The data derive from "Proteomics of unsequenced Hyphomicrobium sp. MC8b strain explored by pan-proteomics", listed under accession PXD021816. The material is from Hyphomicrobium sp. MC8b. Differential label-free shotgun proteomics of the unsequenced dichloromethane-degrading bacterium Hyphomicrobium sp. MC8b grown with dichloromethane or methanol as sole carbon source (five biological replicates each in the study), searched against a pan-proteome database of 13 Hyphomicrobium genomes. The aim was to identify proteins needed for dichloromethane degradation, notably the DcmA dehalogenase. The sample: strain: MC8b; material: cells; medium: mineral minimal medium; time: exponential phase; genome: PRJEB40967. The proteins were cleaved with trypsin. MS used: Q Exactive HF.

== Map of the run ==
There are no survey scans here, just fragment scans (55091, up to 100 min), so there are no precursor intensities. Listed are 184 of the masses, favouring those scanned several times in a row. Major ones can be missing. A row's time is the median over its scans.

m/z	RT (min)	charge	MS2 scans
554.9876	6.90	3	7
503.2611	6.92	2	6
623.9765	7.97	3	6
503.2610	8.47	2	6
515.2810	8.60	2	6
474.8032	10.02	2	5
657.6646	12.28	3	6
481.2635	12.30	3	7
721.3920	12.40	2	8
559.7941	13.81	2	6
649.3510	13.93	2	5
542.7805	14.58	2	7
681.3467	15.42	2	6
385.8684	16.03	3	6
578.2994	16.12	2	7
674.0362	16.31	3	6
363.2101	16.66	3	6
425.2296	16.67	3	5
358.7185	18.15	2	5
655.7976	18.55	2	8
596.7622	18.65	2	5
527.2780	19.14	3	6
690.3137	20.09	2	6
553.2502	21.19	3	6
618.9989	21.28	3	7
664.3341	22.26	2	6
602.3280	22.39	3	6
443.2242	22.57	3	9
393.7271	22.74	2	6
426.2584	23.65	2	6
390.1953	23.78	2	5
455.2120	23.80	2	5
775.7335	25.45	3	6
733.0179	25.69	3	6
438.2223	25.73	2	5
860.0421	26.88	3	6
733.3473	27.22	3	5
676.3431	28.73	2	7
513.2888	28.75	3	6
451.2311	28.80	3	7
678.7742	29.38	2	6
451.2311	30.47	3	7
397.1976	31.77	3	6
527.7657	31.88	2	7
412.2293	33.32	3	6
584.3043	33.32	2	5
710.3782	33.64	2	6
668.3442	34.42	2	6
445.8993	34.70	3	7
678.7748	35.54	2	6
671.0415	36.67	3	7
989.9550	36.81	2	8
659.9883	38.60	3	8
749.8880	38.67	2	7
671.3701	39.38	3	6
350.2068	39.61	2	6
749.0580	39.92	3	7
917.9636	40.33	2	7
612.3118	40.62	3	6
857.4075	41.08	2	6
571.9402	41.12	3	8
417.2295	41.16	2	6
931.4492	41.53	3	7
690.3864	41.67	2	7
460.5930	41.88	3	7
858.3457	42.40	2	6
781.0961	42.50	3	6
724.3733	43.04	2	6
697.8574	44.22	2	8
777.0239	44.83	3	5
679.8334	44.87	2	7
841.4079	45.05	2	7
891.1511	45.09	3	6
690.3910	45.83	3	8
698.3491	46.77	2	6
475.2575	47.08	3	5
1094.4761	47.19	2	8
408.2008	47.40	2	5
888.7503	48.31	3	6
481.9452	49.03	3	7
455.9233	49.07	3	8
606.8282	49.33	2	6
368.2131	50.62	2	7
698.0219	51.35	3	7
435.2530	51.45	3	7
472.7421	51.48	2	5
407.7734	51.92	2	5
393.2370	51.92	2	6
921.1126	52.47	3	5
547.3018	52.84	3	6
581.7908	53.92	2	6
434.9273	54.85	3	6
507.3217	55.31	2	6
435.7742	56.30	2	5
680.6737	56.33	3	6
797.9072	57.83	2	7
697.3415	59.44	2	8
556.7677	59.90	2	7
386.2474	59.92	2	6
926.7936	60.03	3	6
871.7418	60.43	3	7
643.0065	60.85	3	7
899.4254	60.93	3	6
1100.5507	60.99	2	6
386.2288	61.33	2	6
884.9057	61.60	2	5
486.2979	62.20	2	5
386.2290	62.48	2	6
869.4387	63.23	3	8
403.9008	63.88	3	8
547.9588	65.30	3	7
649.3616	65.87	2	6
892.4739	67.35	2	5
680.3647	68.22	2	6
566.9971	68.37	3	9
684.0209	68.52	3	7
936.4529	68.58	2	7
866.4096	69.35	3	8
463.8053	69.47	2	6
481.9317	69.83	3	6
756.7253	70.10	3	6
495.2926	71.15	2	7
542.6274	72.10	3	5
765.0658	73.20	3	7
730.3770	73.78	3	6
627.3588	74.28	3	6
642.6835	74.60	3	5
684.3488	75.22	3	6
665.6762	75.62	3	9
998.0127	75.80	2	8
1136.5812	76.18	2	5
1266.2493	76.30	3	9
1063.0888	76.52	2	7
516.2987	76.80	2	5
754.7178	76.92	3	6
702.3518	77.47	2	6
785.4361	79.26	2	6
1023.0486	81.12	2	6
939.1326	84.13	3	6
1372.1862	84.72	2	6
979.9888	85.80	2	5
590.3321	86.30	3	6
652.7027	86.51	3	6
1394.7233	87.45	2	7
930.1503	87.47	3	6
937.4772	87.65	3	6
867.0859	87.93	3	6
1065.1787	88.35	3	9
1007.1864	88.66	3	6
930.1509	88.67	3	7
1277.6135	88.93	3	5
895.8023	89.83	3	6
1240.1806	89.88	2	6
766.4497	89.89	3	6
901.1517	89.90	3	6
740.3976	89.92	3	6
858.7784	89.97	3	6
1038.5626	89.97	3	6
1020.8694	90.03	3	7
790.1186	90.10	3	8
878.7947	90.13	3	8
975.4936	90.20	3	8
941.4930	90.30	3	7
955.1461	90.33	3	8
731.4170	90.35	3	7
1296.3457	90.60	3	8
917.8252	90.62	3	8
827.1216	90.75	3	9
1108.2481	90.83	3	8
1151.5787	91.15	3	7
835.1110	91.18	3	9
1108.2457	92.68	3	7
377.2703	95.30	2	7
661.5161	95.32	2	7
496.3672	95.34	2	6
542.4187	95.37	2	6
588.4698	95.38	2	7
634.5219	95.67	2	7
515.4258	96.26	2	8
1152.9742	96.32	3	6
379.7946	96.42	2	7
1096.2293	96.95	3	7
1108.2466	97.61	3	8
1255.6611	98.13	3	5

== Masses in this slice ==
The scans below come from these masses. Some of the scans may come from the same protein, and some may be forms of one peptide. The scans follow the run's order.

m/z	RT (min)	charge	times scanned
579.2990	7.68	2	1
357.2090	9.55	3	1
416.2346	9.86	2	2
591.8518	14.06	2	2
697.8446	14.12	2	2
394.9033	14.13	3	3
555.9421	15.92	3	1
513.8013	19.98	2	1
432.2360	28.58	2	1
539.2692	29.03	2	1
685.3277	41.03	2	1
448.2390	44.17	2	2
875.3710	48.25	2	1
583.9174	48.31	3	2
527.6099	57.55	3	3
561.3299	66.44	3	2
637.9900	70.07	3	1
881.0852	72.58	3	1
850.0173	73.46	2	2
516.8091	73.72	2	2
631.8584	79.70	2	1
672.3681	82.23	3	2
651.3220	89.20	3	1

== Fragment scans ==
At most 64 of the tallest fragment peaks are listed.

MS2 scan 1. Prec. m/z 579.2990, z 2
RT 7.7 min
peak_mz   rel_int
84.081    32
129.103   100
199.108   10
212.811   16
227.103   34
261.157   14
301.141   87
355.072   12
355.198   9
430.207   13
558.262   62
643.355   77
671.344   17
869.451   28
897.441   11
Assigned peaks: y2 +KN at 261.157; b4 at 430.207; b5 +Q at 558.262; b6 +I at 671.344; b8 +PE at 897.441; a6 at 643.355; a8 at 869.451; internal PEK at 355.198; imm. K-NH3 at 84.081
Interpretation: RSGEQIPEKN
Probability: 0.90
From: Large ribosomal subunit protein uL24 (rplX, N0B5A9, Hyphomicrobium denitrificans)

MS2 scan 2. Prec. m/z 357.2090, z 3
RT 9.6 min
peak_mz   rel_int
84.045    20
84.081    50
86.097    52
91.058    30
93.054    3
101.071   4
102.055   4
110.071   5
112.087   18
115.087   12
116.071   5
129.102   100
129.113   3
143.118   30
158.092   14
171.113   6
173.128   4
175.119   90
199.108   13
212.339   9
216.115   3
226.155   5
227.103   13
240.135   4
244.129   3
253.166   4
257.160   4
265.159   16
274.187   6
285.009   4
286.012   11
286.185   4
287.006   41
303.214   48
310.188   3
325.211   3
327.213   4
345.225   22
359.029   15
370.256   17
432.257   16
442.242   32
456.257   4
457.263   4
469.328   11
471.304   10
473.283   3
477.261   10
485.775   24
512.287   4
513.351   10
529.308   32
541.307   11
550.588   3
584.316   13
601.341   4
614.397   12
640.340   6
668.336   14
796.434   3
Assigned peaks: y1 +R at 175.119; y2 +K at 303.214; y3 +E at 432.257; y4 +P at 529.308; y4²⁺ at 265.159; y7²⁺ +IRD at 457.263; y8²⁺ +G at 485.775; b5 at 541.307; y1-NH3 at 158.092; y2-NH3 at 286.185; y4-NH3 at 512.287; y8-NH3²⁺ at 477.261; a2 at 129.102; internal GI-CO at 143.118; internal GI at 171.113; internal PE-CO at 199.108; internal PE at 227.103; internal GIR at 327.213; internal GIRD at 442.242; imm. E-H2O at 84.045; imm. K-NH3 at 84.081; imm. L/I at 86.097; imm. E at 102.055; imm. R-NH3 at 112.087; imm. R at 129.113
Interpretation: VGIRDPEKR
Probability: 0.99
From: Microcin C transport system ATP-binding protein (SAMN04488557_0463, A0A1I7MVI8, Hyphomicrobium facile)

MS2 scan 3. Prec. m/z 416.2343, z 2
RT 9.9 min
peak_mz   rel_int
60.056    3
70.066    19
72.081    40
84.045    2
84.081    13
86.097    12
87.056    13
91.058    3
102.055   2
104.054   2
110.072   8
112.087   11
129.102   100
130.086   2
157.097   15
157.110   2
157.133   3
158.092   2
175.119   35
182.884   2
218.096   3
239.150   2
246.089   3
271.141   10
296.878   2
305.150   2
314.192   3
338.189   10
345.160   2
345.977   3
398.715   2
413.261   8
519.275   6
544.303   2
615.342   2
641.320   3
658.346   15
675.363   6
Assigned peaks: y1 +R at 175.119; y5²⁺ at 338.189; b2 +GV at 157.097; b3 +N at 271.141; y1-H2O at 157.110; y1-NH3 at 158.092; y2-NH3 at 314.192; y3-NH3 at 413.261; y4-NH3 at 544.303; y5-NH3 at 658.346; a2 at 129.102; internal NM-CO at 218.096; internal NM at 246.089; internal VNM at 345.160; imm. V at 72.081; imm. N at 87.056; imm. M at 104.054; imm. R-NH3 at 112.087
Interpretation: GVNMVRR
Probability: 0.35
Not ruled out: another sequence or form [0.65]
From: Large ribosomal subunit protein uL24 (rplX, N0B5A9, Hyphomicrobium denitrificans), if the peptide is right

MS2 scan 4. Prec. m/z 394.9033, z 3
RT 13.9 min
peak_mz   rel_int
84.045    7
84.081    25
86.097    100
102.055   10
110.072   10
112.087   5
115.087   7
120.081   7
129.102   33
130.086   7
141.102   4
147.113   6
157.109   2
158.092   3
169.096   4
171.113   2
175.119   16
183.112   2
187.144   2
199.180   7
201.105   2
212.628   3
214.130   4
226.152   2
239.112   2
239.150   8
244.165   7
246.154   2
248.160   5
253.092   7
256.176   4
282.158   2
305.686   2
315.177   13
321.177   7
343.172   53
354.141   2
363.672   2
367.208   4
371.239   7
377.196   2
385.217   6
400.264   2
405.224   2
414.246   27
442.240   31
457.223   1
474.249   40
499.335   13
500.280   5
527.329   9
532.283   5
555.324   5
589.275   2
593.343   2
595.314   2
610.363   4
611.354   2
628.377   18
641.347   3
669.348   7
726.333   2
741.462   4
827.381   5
Assigned peaks: y1 +K at 147.113; y2 +P at 244.165; y3 +R at 400.264; y4 +V at 499.335; y5 +E at 628.377; y6 +I at 741.462; b2 +RG at 214.130; b3 +E at 343.172; b4 +V at 442.240; b5 +I at 555.324; y1-H2O at 129.102; y1-NH3 at 130.086; y5-H2O at 610.363; y5-NH3 at 611.354; y5-H2O²⁺ at 305.686; a3 at 315.177; a4 at 414.246; a5 at 527.329; internal VR at 256.176; internal EVR-H2O at 367.208; internal EVR at 385.217; imm. E-H2O at 84.045; imm. K-NH3 at 84.081; imm. L/I at 86.097; imm. E at 102.055; imm. R-NH3 at 112.087
Interpretation: RGEVIEVRPK
Probability: 0.99
From: Large ribosomal subunit protein uL24 (rplX, N0B5A9, Hyphomicrobium denitrificans)

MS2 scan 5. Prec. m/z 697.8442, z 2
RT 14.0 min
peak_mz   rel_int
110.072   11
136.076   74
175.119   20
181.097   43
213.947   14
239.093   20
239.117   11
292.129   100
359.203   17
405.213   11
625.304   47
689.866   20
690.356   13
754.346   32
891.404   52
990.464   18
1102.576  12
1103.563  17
Assigned peaks: y1 +R at 175.119; y3 +PS at 359.203; y5 +HE at 625.304; y6 +E at 754.346; y7 +H at 891.404; y9 +IV at 1103.563; b2 +YQ at 292.129; b3 +I at 405.213; imm. H at 110.072; imm. Y at 136.076
Interpretation: YQIVHEHEPSR
Probability: 0.99
From: Tautomerase enzyme (SAMN04488557_1896, A0A1I7NF42, Hyphomicrobium facile)

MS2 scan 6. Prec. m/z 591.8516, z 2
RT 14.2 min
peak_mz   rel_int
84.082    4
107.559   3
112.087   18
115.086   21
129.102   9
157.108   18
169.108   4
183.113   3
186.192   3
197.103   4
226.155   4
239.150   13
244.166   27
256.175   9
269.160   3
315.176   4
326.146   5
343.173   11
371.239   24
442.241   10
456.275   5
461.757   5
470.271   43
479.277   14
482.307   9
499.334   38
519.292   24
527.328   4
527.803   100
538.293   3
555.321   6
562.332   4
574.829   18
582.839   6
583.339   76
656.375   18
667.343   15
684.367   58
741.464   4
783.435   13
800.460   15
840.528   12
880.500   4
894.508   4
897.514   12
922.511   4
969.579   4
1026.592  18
The same neutral mass as scan 4, in a different charge state and at about the same time. The peaks in common include scan 4's b3, b4, b5, y2, y4 and y6.
Assigned peaks: y2 +PK at 244.166; y4 +VR at 499.334; y6 +IE at 741.464; y6²⁺ at 371.239; y7 +V at 840.528; y8 +E at 969.579; y9 +G at 1026.592; b3 +RGE at 343.173; b4 +V at 442.241; b5 +I at 555.321; b6 +E at 684.367; b7 +V at 783.435; b8²⁺ +R at 470.271; y1-H2O at 129.102; y2-H2O at 226.155; y4-NH3 at 482.307; b2-NH3 at 197.103; b3-NH3 at 326.146; b5-NH3 at 538.293; b5-H2O²⁺ at 269.160; b6-NH3 at 667.343; b8-NH3 at 922.511; b8-NH3²⁺ at 461.757; a3 at 315.176; a5 at 527.328; a6 at 656.375; prec-H2O²⁺ at 582.839; prec-NH3²⁺ at 583.339; internal VR at 256.175; imm. K-NH3 at 84.082; imm. R-NH3 at 112.087
Interpretation: RGEVIEVRPK
Probability: 0.99
From: Large ribosomal subunit protein uL24 (rplX, N0B5A9, Hyphomicrobium denitrificans)

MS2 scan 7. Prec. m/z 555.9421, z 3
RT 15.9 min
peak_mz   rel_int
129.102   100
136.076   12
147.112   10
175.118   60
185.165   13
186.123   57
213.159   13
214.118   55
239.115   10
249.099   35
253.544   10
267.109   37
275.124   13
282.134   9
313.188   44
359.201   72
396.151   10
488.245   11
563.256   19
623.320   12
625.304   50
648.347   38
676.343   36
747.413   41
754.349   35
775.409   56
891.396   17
Relative to scan 5, this peptide measures about 271.13 Da heavier. The peaks in common include that scan's y1, y3, y5, y6 and y7. Moved by the same mass: that scan's b2 to 563.256 (b4 here), b3 to 676.343 (b5 here).
Assigned peaks: y1 +R at 175.118; y3 +PS at 359.201; y4 +E at 488.245; y5 +H at 625.304; y6 +E at 754.349; y7 +H at 891.396; b4 at 563.256; b4²⁺ at 282.134; b5 +I at 676.343; b6 +V at 775.409; a5 at 648.347; a6 at 747.413; internal IV-CO at 185.165; internal IV at 213.159; internal HE-CO at 239.115; internal HE-H2O at 249.099; internal HE at 267.109; internal EHE at 396.151; imm. Y at 136.076
Interpretation: DRYQIVHEHEPSR
Probability: 0.99
From: Tautomerase enzyme (SAMN04488557_1896, A0A1I7NF42, Hyphomicrobium facile)

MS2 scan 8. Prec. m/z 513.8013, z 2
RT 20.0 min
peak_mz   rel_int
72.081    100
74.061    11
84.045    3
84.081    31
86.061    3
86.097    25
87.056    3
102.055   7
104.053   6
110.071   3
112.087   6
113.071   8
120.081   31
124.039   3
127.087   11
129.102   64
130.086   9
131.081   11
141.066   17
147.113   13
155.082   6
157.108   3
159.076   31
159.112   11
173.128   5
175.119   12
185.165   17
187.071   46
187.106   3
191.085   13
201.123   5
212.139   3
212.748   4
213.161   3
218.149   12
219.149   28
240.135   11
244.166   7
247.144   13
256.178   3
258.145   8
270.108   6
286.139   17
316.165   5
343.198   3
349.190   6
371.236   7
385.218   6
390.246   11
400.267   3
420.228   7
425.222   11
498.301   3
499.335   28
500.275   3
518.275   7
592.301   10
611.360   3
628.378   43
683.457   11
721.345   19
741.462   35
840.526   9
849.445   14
Compared with scan 4, this peptide measures about 156.10 Da lighter. Recurring here: that scan's y1, y2, y3, y4, y5 and y6. Shifted by that mass: that scan's b3 to 187.071 (b2 here), b4 to 286.139 (b3 here).
Assigned peaks: y1 +K at 147.113; y2 +P at 244.166; y3 +R at 400.267; y4 +V at 499.335; y5 +E at 628.378; y6 +I at 741.462; y6²⁺ at 371.236; y7 +V at 840.526; b2 +GE at 187.071; b3 +V at 286.139; y1-H2O at 129.102; y1-NH3 at 130.086; a2 at 159.076; a3 at 258.145; internal VI-CO at 185.165; internal VI at 213.161; internal VR at 256.178; internal EVR at 385.218; internal IEVR at 498.301; imm. V at 72.081; imm. E-H2O at 84.045; imm. K-NH3 at 84.081; imm. L/I at 86.097; imm. E at 102.055; imm. R-NH3 at 112.087
Interpretation: GEVIEVRPK
Probability: 0.99
From: Large ribosomal subunit protein uL24 (rplX, N0B5A9, Hyphomicrobium denitrificans)

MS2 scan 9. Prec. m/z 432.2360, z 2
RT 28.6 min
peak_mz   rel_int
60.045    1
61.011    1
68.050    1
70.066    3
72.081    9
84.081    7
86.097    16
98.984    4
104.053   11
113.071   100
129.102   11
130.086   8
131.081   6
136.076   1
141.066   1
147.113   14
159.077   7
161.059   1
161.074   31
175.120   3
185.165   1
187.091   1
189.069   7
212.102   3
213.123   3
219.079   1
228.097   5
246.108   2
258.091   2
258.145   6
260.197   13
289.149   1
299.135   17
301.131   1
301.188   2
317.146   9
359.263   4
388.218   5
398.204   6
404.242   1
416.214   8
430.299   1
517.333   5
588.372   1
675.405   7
Assigned peaks: y1 +K at 147.113; y2 +I at 260.197; y3 +V at 359.263; y4 +A at 430.299; y5 +S at 517.333; y6 +A at 588.372; y1-H2O at 129.102; y1-NH3 at 130.086; b2-CH4SO at 141.066; b3-CH4SO at 212.102; b3-H2O at 258.091; internal SAV at 258.145; imm. S at 60.045; imm. V at 72.081; imm. K-NH3 at 84.081; imm. L/I at 86.097; imm. M at 104.053
Interpretation: GM(ox)AASAVIK
Probability: 0.95
From: Molybdenum-pterin binding domain-containing protein (SAMN04488557_3330, A0A1I7NT34, Hyphomicrobium facile)

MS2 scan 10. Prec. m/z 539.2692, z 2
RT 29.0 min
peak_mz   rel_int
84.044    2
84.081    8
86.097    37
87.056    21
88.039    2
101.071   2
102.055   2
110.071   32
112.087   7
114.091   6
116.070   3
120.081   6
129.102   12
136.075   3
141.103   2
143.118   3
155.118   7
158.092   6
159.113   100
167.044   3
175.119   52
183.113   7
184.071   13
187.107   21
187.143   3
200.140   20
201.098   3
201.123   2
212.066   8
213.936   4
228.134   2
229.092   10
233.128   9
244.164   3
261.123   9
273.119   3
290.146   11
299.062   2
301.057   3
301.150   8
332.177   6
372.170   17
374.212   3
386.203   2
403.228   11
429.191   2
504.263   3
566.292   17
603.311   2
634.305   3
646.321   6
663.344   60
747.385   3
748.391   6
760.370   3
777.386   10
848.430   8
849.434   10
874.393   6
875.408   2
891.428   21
Assigned peaks: y1 +R at 175.119; y2 +D at 290.146; y3 +I at 403.228; y4 +Y at 566.292; y5 +P at 663.344; y5²⁺ at 332.177; y6 +N at 777.386; y7 +N at 891.428; b2 +SV at 187.107; b3 +N at 301.150; y1-NH3 at 158.092; y2-NH3 at 273.119; y3-NH3 at 386.203; y5-NH3 at 646.321; a2 at 159.113; internal NN-CO at 201.098; internal NN at 229.092; internal PY-CO at 233.128; internal PY at 261.123; imm. L/I at 86.097; imm. N at 87.056; imm. D at 88.039; imm. R-NH3 at 112.087; imm. Y at 136.075
Interpretation: SVNNPYIDR
Probability: 0.99
From: a variant or close relative of KDO2-lipid IV(A) lauroyltransferase (SAMN04488557_4034, A0A1I7NWJ0, Hyphomicrobium facile)

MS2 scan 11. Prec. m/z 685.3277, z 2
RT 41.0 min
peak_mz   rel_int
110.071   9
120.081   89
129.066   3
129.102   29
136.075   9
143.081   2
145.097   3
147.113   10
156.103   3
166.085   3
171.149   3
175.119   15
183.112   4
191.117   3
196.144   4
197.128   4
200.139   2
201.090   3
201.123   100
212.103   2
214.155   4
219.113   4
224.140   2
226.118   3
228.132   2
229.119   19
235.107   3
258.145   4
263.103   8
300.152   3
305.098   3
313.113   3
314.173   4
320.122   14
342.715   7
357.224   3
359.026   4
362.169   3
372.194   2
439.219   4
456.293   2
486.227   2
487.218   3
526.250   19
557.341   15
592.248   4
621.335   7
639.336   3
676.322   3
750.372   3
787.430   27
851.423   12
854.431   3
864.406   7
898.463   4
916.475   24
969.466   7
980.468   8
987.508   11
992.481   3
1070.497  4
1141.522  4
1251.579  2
Assigned peaks: y1 +K at 147.113; y3 +YE at 439.219; y4 +S at 526.250; y5 +I at 639.336; y7 +NT at 854.431; y8 +D at 969.466; y9 +T at 1070.497; y10 +A at 1141.522; b2 +DI at 229.119; b3 +A at 300.152; y1-H2O at 129.102; y2-H2O at 258.145; y5-H2O at 621.335; a2 at 201.123; prec-H2O²⁺ at 676.322; imm. Y at 136.075
Interpretation: DIATDNTISYEK
Probability: 0.99
From: Flagellar L-ring protein (flgH, A0A1I7NRC2, Hyphomicrobium facile)

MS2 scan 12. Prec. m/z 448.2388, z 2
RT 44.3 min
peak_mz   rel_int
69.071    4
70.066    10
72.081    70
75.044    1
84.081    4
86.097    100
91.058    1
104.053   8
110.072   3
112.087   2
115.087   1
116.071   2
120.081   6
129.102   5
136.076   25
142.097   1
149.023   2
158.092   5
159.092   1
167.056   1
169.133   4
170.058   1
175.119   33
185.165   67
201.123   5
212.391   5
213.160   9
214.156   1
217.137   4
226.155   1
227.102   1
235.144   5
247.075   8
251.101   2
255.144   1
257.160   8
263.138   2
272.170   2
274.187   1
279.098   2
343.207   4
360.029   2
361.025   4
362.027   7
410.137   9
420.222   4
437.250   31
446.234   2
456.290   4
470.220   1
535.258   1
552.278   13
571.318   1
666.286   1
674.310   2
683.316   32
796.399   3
Assigned peaks: y1 +R at 175.119; y2 +V at 274.187; y3 +Y at 437.250; y4 +D at 552.278; y5 +M at 683.316; y6 +I at 796.399; b2 +VI at 213.160; y1-NH3 at 158.092; y2-NH3 at 257.160; y3-NH3 at 420.222; y5-NH3 at 666.286; a2 at 185.165; internal YV-CO at 235.144; internal MD at 247.075; internal DY-CO at 251.101; internal YV at 263.138; internal DY at 279.098; internal MDY at 410.137; imm. V at 72.081; imm. L/I at 86.097; imm. M at 104.053; imm. R-NH3 at 112.087; imm. Y at 136.076
Interpretation: VIMDYVR
Probability: 0.99
From: KDO2-lipid IV(A) lauroyltransferase (SAMN04488557_4034, A0A1I7NWJ0, Hyphomicrobium facile)
Looks chimeric with: KPEDFGVDIAPR [z=3] - b2 at 226.155; y2 at 272.170; y3 at 343.207; y4 at 456.290; b4 at 470.220; y5 at 571.318; b6 at 674.310

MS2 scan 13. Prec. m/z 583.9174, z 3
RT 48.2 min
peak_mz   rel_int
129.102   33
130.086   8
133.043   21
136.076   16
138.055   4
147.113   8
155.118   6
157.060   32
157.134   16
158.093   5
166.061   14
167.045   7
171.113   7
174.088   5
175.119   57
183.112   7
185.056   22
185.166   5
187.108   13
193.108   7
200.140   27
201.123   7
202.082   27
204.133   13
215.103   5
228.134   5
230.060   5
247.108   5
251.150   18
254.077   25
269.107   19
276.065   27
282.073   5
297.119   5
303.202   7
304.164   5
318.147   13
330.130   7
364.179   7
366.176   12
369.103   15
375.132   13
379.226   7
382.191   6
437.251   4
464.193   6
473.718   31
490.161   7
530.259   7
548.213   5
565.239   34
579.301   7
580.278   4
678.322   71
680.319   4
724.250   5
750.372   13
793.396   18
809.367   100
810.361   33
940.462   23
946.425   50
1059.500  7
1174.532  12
Assigned peaks: y1 +R at 175.119; y2 +E at 304.164; y3 +C(cam) at 464.193; y4 +T at 565.239; y5 +L at 678.322; y6 +M at 809.367; y7 +H at 946.425; y7²⁺ at 473.718; y8 +I at 1059.500; y8²⁺ at 530.259; y9 +D at 1174.532; b2 +SN at 202.082; y1-NH3 at 158.093; y4-NH3 at 548.213; b2-NH3 at 185.056; a2 at 174.088; internal DV-CO at 187.108; internal DV at 215.103; internal IH at 251.150; internal HM at 269.107; internal C(cam)D at 276.065; internal DVD at 330.130; internal DIH at 366.176; internal C(cam)DV at 375.132; internal IHM at 382.191; internal C(cam)DVD at 490.161; imm. C(cam) at 133.043
Interpretation: SNC(cam)DVDIHMLTC(cam)ER
Probability: 0.99
From: Uncharacterized protein (SAMN04488557_2626, A0A1I7NM07, Hyphomicrobium facile)

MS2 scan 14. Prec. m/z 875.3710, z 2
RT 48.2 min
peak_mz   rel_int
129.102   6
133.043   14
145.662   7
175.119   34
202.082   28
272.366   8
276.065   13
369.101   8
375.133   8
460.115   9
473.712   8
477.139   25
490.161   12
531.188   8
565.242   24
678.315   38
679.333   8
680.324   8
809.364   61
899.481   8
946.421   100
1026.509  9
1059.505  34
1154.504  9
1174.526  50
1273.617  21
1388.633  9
Same neutral mass as scan 13, at another charge and at about the same time. Shared peaks include scan 13's y1, y4, y5, y6, y7, y7²⁺, y8 and y9.
Assigned peaks: y1 +R at 175.119; y4 +TC(cam)E at 565.242; y5 +L at 678.315; y6 +M at 809.364; y7 +H at 946.421; y7²⁺ at 473.712; y8 +I at 1059.505; y9 +D at 1174.526; y10 +V at 1273.617; y11 +D at 1388.633; b2 +SN at 202.082; b4 +C(cam)D at 477.139; b4-NH3 at 460.115; internal C(cam)D at 276.065; internal C(cam)DV at 375.133; internal C(cam)DVD at 490.161; imm. C(cam) at 133.043
Interpretation: SNC(cam)DVDIHMLTC(cam)ER
Probability: 0.99
From: Uncharacterized protein (SAMN04488557_2626, A0A1I7NM07, Hyphomicrobium facile)

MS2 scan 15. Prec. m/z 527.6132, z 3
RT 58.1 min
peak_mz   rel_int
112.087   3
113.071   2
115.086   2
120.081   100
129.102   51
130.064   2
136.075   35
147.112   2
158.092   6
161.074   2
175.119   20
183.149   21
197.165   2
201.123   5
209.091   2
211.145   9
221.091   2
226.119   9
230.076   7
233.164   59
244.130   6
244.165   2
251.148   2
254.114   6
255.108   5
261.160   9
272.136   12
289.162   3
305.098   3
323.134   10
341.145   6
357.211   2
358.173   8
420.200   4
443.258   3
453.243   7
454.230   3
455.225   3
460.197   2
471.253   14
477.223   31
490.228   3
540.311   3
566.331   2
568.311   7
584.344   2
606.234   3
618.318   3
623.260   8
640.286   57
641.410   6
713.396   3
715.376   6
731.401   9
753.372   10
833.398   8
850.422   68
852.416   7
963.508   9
Assigned peaks: y1 +R at 175.119; y2 +N at 289.162; y3 +M at 420.200; y4 +G at 477.223; y5 +Y at 640.286; y6 +I at 753.372; y7 +P at 850.422; y8 +I at 963.508; b2 +FI at 261.160; b4 +ND at 490.228; b5 +K at 618.318; b6 +I at 731.401; y1-NH3 at 158.092; y2-NH3 at 272.136; y4-NH3 at 460.197; y5-NH3 at 623.260; y7-NH3 at 833.398; b3-NH3 at 358.173; b6-H2O at 713.396; a2 at 233.164; internal IP-CO at 183.149; internal IP at 211.145; internal YG at 221.091; internal ND at 230.076; internal DK at 244.130; internal DKI at 357.211; internal INDK at 471.253; imm. R-NH3 at 112.087; imm. F at 120.081; imm. Y at 136.075
Interpretation: FINDKIPIYGMNR
Probability: 0.99
From: NAD kinase (nadK, A0A1I7NBD4, Hyphomicrobium facile)

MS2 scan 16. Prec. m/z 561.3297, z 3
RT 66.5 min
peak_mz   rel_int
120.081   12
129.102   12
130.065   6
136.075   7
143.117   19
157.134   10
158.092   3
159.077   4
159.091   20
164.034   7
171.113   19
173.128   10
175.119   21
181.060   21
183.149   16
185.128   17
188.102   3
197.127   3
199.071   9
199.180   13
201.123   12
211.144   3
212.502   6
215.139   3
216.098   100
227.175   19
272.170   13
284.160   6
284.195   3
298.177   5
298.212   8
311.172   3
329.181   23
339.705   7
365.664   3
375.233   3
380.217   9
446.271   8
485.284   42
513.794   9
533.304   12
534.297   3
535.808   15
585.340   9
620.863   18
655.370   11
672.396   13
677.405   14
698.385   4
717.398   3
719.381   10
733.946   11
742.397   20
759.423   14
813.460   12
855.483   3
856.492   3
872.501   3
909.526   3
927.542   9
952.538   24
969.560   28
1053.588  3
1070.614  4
Assigned peaks: y1 +R at 175.119; y2 +P at 272.170; y5 +PFR at 672.396; y6 +S at 759.423; y6²⁺ at 380.217; y7 +I at 872.501; y8 +P at 969.560; y8²⁺ at 485.284; y9 +T at 1070.614; y9²⁺ at 535.808; y10²⁺ +V at 585.340; y11²⁺ +A at 620.863; y12²⁺ +L at 677.405; y13²⁺ +L at 733.946; b2 +SQ at 216.098; b3 +L at 329.181; y1-NH3 at 158.092; y5-NH3 at 655.370; y6-NH3 at 742.397; y7-NH3 at 855.483; y8-NH3 at 952.538; y9-NH3 at 1053.588; b2-NH3 at 199.071; b3-H2O at 311.172; a2 at 188.102; internal AV-CO at 143.117; internal LA-CO at 157.134; internal AV at 171.113; internal VT-CO at 173.128; internal PI-CO at 183.149; internal LA at 185.128; internal LL-CO at 199.180; internal VT at 201.123; internal PI at 211.144; internal LL at 227.175; internal LAV at 284.195; internal VTP at 298.177; internal LLA at 298.212; imm. F at 120.081; y7-NH3 isotope at 856.492
Interpretation: SQLLAVTPISPFRPR
Probability: 0.99
From: NAD kinase (nadK, A0A1I7NBD4, Hyphomicrobium facile)

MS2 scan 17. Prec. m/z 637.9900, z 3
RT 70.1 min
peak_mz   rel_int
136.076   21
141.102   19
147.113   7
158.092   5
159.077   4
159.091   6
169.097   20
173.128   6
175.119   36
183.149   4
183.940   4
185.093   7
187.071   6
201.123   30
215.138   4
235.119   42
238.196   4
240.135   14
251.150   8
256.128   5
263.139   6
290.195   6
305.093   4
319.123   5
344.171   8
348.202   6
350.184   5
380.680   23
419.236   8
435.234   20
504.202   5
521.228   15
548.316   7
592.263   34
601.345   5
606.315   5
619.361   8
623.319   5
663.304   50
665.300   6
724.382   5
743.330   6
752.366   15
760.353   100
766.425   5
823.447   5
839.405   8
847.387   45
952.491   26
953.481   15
Assigned peaks: y1 +R at 175.119; y3 +C(cam)W at 521.228; y4 +A at 592.263; y5 +A at 663.304; y6 +P at 760.353; y6²⁺ at 380.680; y7 +S at 847.387; b2 +LS at 201.123; b4 +PH at 435.234; b5 +L at 548.316; b6 +A at 619.361; b7 +F at 766.425; b8 +G at 823.447; b9 +E at 952.491; y1-NH3 at 158.092; y2-NH3 at 344.171; y3-NH3 at 504.202; y6-NH3 at 743.330; b6-H2O at 601.345; a2 at 173.128; internal PA-CO at 141.102; internal GE-CO at 159.077; internal PA at 169.097; internal SP at 185.093; internal GE at 187.071; internal PH at 235.119; internal PAA at 240.135; internal HL at 251.150; internal SPA at 256.128; internal PHL at 348.202; imm. W at 159.091
Interpretation: LSPHLAFGEISPAAC(cam)WR
Probability: 0.99
From: Deoxyribodipyrimidine photo-lyase (SAMN04488557_1080, A0A1I7N270, Hyphomicrobium facile)

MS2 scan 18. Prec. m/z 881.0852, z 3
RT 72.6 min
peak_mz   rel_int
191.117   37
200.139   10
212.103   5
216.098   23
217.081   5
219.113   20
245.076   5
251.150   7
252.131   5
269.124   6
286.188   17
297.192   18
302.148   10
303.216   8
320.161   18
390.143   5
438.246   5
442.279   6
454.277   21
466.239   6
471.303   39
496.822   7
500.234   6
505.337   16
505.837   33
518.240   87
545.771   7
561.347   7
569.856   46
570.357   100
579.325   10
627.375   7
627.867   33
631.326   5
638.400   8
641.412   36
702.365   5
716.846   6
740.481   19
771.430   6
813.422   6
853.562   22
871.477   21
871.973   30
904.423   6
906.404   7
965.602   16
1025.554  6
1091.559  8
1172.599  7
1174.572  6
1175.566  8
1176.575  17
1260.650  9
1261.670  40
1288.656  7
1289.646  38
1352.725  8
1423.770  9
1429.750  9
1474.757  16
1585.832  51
Assigned peaks: y5 at 518.240; y6 +L at 631.326; y7 +A at 702.365; b2 +SQ at 216.098; b4 +LH at 466.239; b5 +L at 579.325; b7 +PH at 813.422; b9²⁺ +YN at 545.771; a4 at 438.246
Interpretation: SQLHLPHYNWATLDDM(ox)ALPGGC(cam)K at M+1
Probability: 0.45
Not ruled out: SQLHLPHYNW(ox)ATLDDMALPGGC(cam)K at M+1 [0.30]; SQLHLPH(ox)YNWATLDDMALPGGC(cam)K at M+1 [0.05]; SQLHLP(ox)HYNWATLDDMALPGGC(cam)K at M+1 [0.05]
The fragments leave the site open.
From: SpoU rRNA Methylase family protein (SAMN04488557_3262, A0A1I7NSI1, Hyphomicrobium facile)

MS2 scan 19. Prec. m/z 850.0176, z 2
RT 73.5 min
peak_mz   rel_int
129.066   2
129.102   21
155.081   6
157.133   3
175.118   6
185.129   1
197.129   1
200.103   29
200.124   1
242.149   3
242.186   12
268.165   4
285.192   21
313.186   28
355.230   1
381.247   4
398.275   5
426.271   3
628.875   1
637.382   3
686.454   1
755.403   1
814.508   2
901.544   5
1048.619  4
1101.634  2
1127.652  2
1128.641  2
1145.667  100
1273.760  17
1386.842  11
Assigned peaks: y1 +R at 175.118; y6 at 686.454; y7 +Q at 814.508; y8 +S at 901.544; y9 +F at 1048.619; y10 +P at 1145.667; y11 +K at 1273.760; y11²⁺ at 637.382; y12 +L at 1386.842; b2 +GA at 129.066; b3 +A at 200.103; b4 +I at 313.186; b5 +L at 426.271; y10-H2O at 1127.652; y10-NH3 at 1128.641; y11-NH3²⁺ at 628.875; a4 at 285.192; a5 at 398.275; internal AI-CO at 157.133; internal AI at 185.129; internal QL at 242.149; internal LK at 242.186
Interpretation: GAAILKPFSQLTVVVR
Probability: 0.99

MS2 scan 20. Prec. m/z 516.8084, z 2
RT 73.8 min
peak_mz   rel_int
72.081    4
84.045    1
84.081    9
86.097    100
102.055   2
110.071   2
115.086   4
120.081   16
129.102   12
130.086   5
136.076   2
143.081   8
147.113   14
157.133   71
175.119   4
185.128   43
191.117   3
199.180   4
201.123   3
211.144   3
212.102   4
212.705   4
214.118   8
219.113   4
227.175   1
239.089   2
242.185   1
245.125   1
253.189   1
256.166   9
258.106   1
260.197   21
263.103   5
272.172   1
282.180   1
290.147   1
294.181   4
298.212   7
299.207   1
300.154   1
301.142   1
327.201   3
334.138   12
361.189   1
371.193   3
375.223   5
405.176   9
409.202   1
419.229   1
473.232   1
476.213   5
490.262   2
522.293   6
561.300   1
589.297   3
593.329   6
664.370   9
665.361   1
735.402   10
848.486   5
Assigned peaks: y1 +K at 147.113; y2 +I at 260.197; y3 +D at 375.223; y4 +F at 522.293; y5 +A at 593.329; y6 +A at 664.370; y7 +A at 735.402; y8 +L at 848.486; b2 +AL at 185.128; b3 +L at 298.212; y1-H2O at 129.102; y1-NH3 at 130.086; y2-H2O at 242.185; a2 at 157.133; internal AA-CO at 115.086; internal AA at 143.081; internal AF-CO at 191.117; internal LL-CO at 199.180; internal AAA at 214.118; internal AF at 219.113; internal LL at 227.175; internal LAA at 256.166; internal FD at 263.103; internal AAF at 290.147; internal LAAA at 327.201; internal AFD at 334.138; internal AAAF at 361.189; internal AAFD at 405.176; imm. K-NH3 at 84.081; imm. L/I at 86.097; imm. F at 120.081
Interpretation: ALLAAAFDIK
Probability: 0.99
From: Microcin C transport system ATP-binding protein (SAMN04488557_0463, A0A1I7MVI8, Hyphomicrobium facile)

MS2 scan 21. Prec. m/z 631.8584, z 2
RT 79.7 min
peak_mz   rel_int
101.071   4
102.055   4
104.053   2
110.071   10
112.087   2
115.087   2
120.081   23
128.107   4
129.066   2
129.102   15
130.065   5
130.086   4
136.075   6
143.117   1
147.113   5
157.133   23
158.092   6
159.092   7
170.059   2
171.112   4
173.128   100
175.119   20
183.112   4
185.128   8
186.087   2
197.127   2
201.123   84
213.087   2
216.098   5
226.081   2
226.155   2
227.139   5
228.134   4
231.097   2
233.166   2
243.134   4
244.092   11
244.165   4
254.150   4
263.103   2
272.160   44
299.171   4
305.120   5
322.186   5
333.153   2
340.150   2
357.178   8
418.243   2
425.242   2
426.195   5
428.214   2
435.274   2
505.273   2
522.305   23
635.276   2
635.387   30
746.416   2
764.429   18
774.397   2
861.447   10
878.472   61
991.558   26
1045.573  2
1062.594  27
Assigned peaks: y1 +R at 175.119; y2 +F at 322.186; y3 +L at 435.274; y4 +S at 522.305; y5 +I at 635.387; y6 +E at 764.429; y7 +N at 878.472; y8 +I at 991.558; y9 +A at 1062.594; b2 +SL at 201.123; b3 +A at 272.160; y1-NH3 at 158.092; y3-NH3 at 418.243; y4-NH3 at 505.273; y6-H2O at 746.416; y7-NH3 at 861.447; y9-NH3 at 1045.573; b2-H2O at 183.112; b3-H2O at 254.150; a2 at 173.128; a3 at 244.165; internal LA-CO at 157.133; internal LA at 185.128; internal NE-CO at 216.098; internal NE-H2O at 226.081; internal IN at 228.134; internal EI at 243.134; internal NE at 244.092; internal AIN at 299.171; internal INE at 357.178; internal AINE at 428.214; imm. E at 102.055; imm. R-NH3 at 112.087; imm. F at 120.081
Interpretation: SLAINEISLFR
Probability: 0.99
From: NAD kinase (nadK, A0A1I7NBD4, Hyphomicrobium facile)

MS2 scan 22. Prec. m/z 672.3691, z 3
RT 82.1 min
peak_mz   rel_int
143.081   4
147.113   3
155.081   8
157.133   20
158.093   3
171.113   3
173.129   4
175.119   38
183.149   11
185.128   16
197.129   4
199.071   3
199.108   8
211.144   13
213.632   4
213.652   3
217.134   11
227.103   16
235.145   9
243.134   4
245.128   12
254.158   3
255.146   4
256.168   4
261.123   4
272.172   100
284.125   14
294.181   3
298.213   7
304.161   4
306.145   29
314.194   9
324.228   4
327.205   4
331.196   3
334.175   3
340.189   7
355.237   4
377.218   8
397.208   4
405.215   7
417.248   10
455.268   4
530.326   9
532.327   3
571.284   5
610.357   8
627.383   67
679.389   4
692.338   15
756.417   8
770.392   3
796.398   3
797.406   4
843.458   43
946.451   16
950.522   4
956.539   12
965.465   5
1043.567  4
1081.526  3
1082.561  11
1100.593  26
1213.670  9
Assigned peaks: y1 +R at 175.119; y2 +E at 304.161; y3 +I at 417.248; y4 +L at 530.326; y5 +P at 627.383; y5²⁺ at 314.194; y6 +E at 756.417; y7 +S at 843.458; y8 +L at 956.539; y9 +S at 1043.567; y10 +G at 1100.593; y11 +L at 1213.670; b2 +AA at 143.081; b3 +Y at 306.145; b4 +V at 405.215; y1-NH3 at 158.093; y5-NH3 at 610.357; a4 at 377.218; internal GP at 155.081; internal LG at 171.113; internal PL-CO at 183.149; internal PE-CO at 199.108; internal PL at 211.144; internal PE at 227.103; internal EL at 243.134; internal GPE at 284.125; internal PLI at 324.228; internal AYV at 334.175; internal PEL at 340.189; internal LGPE at 397.208
Interpretation: AAYVLGPELGSLSEPLIER at M+1
Probability: 0.99
From: SpoU rRNA Methylase family protein (SAMN04488557_3262, A0A1I7NSI1, Hyphomicrobium facile)

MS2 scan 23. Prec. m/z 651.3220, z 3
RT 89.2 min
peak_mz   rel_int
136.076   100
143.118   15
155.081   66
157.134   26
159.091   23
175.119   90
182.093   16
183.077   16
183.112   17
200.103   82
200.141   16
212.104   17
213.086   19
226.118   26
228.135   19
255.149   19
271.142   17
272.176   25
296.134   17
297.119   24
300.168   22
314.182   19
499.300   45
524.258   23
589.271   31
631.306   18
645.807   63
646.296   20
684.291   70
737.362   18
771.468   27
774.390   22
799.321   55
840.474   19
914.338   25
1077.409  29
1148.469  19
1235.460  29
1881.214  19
Assigned peaks: none
Interpretation: unknown

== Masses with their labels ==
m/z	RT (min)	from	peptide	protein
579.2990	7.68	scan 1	RSGEQIPEKN	rplX
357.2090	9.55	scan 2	VGIRDPEKR	Microcin C transport system ATP-binding protein (A0A1I7MVI8)
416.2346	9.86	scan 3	GVNMVRR (only a guess)	rplX, if the peptide is right
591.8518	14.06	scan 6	RGEVIEVRPK	rplX
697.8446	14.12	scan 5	YQIVHEHEPSR	Tautomerase enzyme (A0A1I7NF42)
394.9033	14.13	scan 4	RGEVIEVRPK	rplX
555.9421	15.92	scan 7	DRYQIVHEHEPSR	Tautomerase enzyme (A0A1I7NF42)
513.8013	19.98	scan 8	GEVIEVRPK	rplX
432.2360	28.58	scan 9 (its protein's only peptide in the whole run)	GM(ox)AASAVIK	Molybdenum-pterin binding domain-containing protein (A0A1I7NT34) (rests on one peptide)
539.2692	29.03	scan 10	SVNNPYIDR	a variant or close relative of KDO2-lipid IV(A) lauroyltransferase (A0A1I7NWJ0)
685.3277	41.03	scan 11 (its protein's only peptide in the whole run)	DIATDNTISYEK	flgH (rests on one peptide)
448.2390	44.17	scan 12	VIMDYVR	KDO2-lipid IV(A) lauroyltransferase (A0A1I7NWJ0)
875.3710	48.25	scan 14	SNC(cam)DVDIHMLTC(cam)ER	Uncharacterized protein (A0A1I7NM07)
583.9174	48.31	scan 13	SNC(cam)DVDIHMLTC(cam)ER	Uncharacterized protein (A0A1I7NM07)
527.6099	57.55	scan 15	FINDKIPIYGMNR	nadK
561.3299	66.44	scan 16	SQLLAVTPISPFRPR	nadK
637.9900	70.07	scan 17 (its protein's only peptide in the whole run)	LSPHLAFGEISPAAC(cam)WR	Deoxyribodipyrimidine photo-lyase (A0A1I7N270) (rests on one peptide)
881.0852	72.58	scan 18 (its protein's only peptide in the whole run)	SQLHLPHYNWATLDDM(ox)ALPGGC(cam)K at M+1 (site uncertain)	SpoU rRNA Methylase family protein (A0A1I7NSI1) (rests on one peptide)
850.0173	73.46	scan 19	GAAILKPFSQLTVVVR	-
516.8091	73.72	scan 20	ALLAAAFDIK	Microcin C transport system ATP-binding protein (A0A1I7MVI8)
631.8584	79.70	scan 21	SLAINEISLFR	nadK
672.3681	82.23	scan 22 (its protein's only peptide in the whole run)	AAYVLGPELGSLSEPLIER at M+1	SpoU rRNA Methylase family protein (A0A1I7NSI1) (rests on one peptide)
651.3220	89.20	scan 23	not assigned	-

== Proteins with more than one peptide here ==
- Scans 1, 4, 6 and 8: 3 peptides of Large ribosomal subunit protein uL24 (rplX, N0B5A9, Hyphomicrobium denitrificans). These scans cover residues 23-32 and 99-108 of its 108 residues. Scan 3 may belong here too.
- Scans 2 and 20: 2 peptides of Microcin C transport system ATP-binding protein (SAMN04488557_0463, A0A1I7MVI8, Hyphomicrobium facile). These scans cover residues 142-150 and 525-534 of its 543 residues.
- Scans 5 and 7: 2 peptides of Tautomerase enzyme (SAMN04488557_1896, A0A1I7NF42, Hyphomicrobium facile). These scans cover residues 38-50 of its 130 residues.
- Scans 10 and 12: 2 peptides of KDO2-lipid IV(A) lauroyltransferase (SAMN04488557_4034, A0A1I7NWJ0, Hyphomicrobium facile) or of its close relatives.
- Scans 15, 16 and 21: 3 peptides of NAD kinase (nadK, A0A1I7NBD4, Hyphomicrobium facile). These scans cover residues 59-71, 115-125 and 175-189 of its 260 residues.
- Scans 18 and 22: 2 peptides of SpoU rRNA Methylase family protein (SAMN04488557_3262, A0A1I7NSI1, Hyphomicrobium facile). These scans cover residues 63-85 and 107-125 of its 168 residues.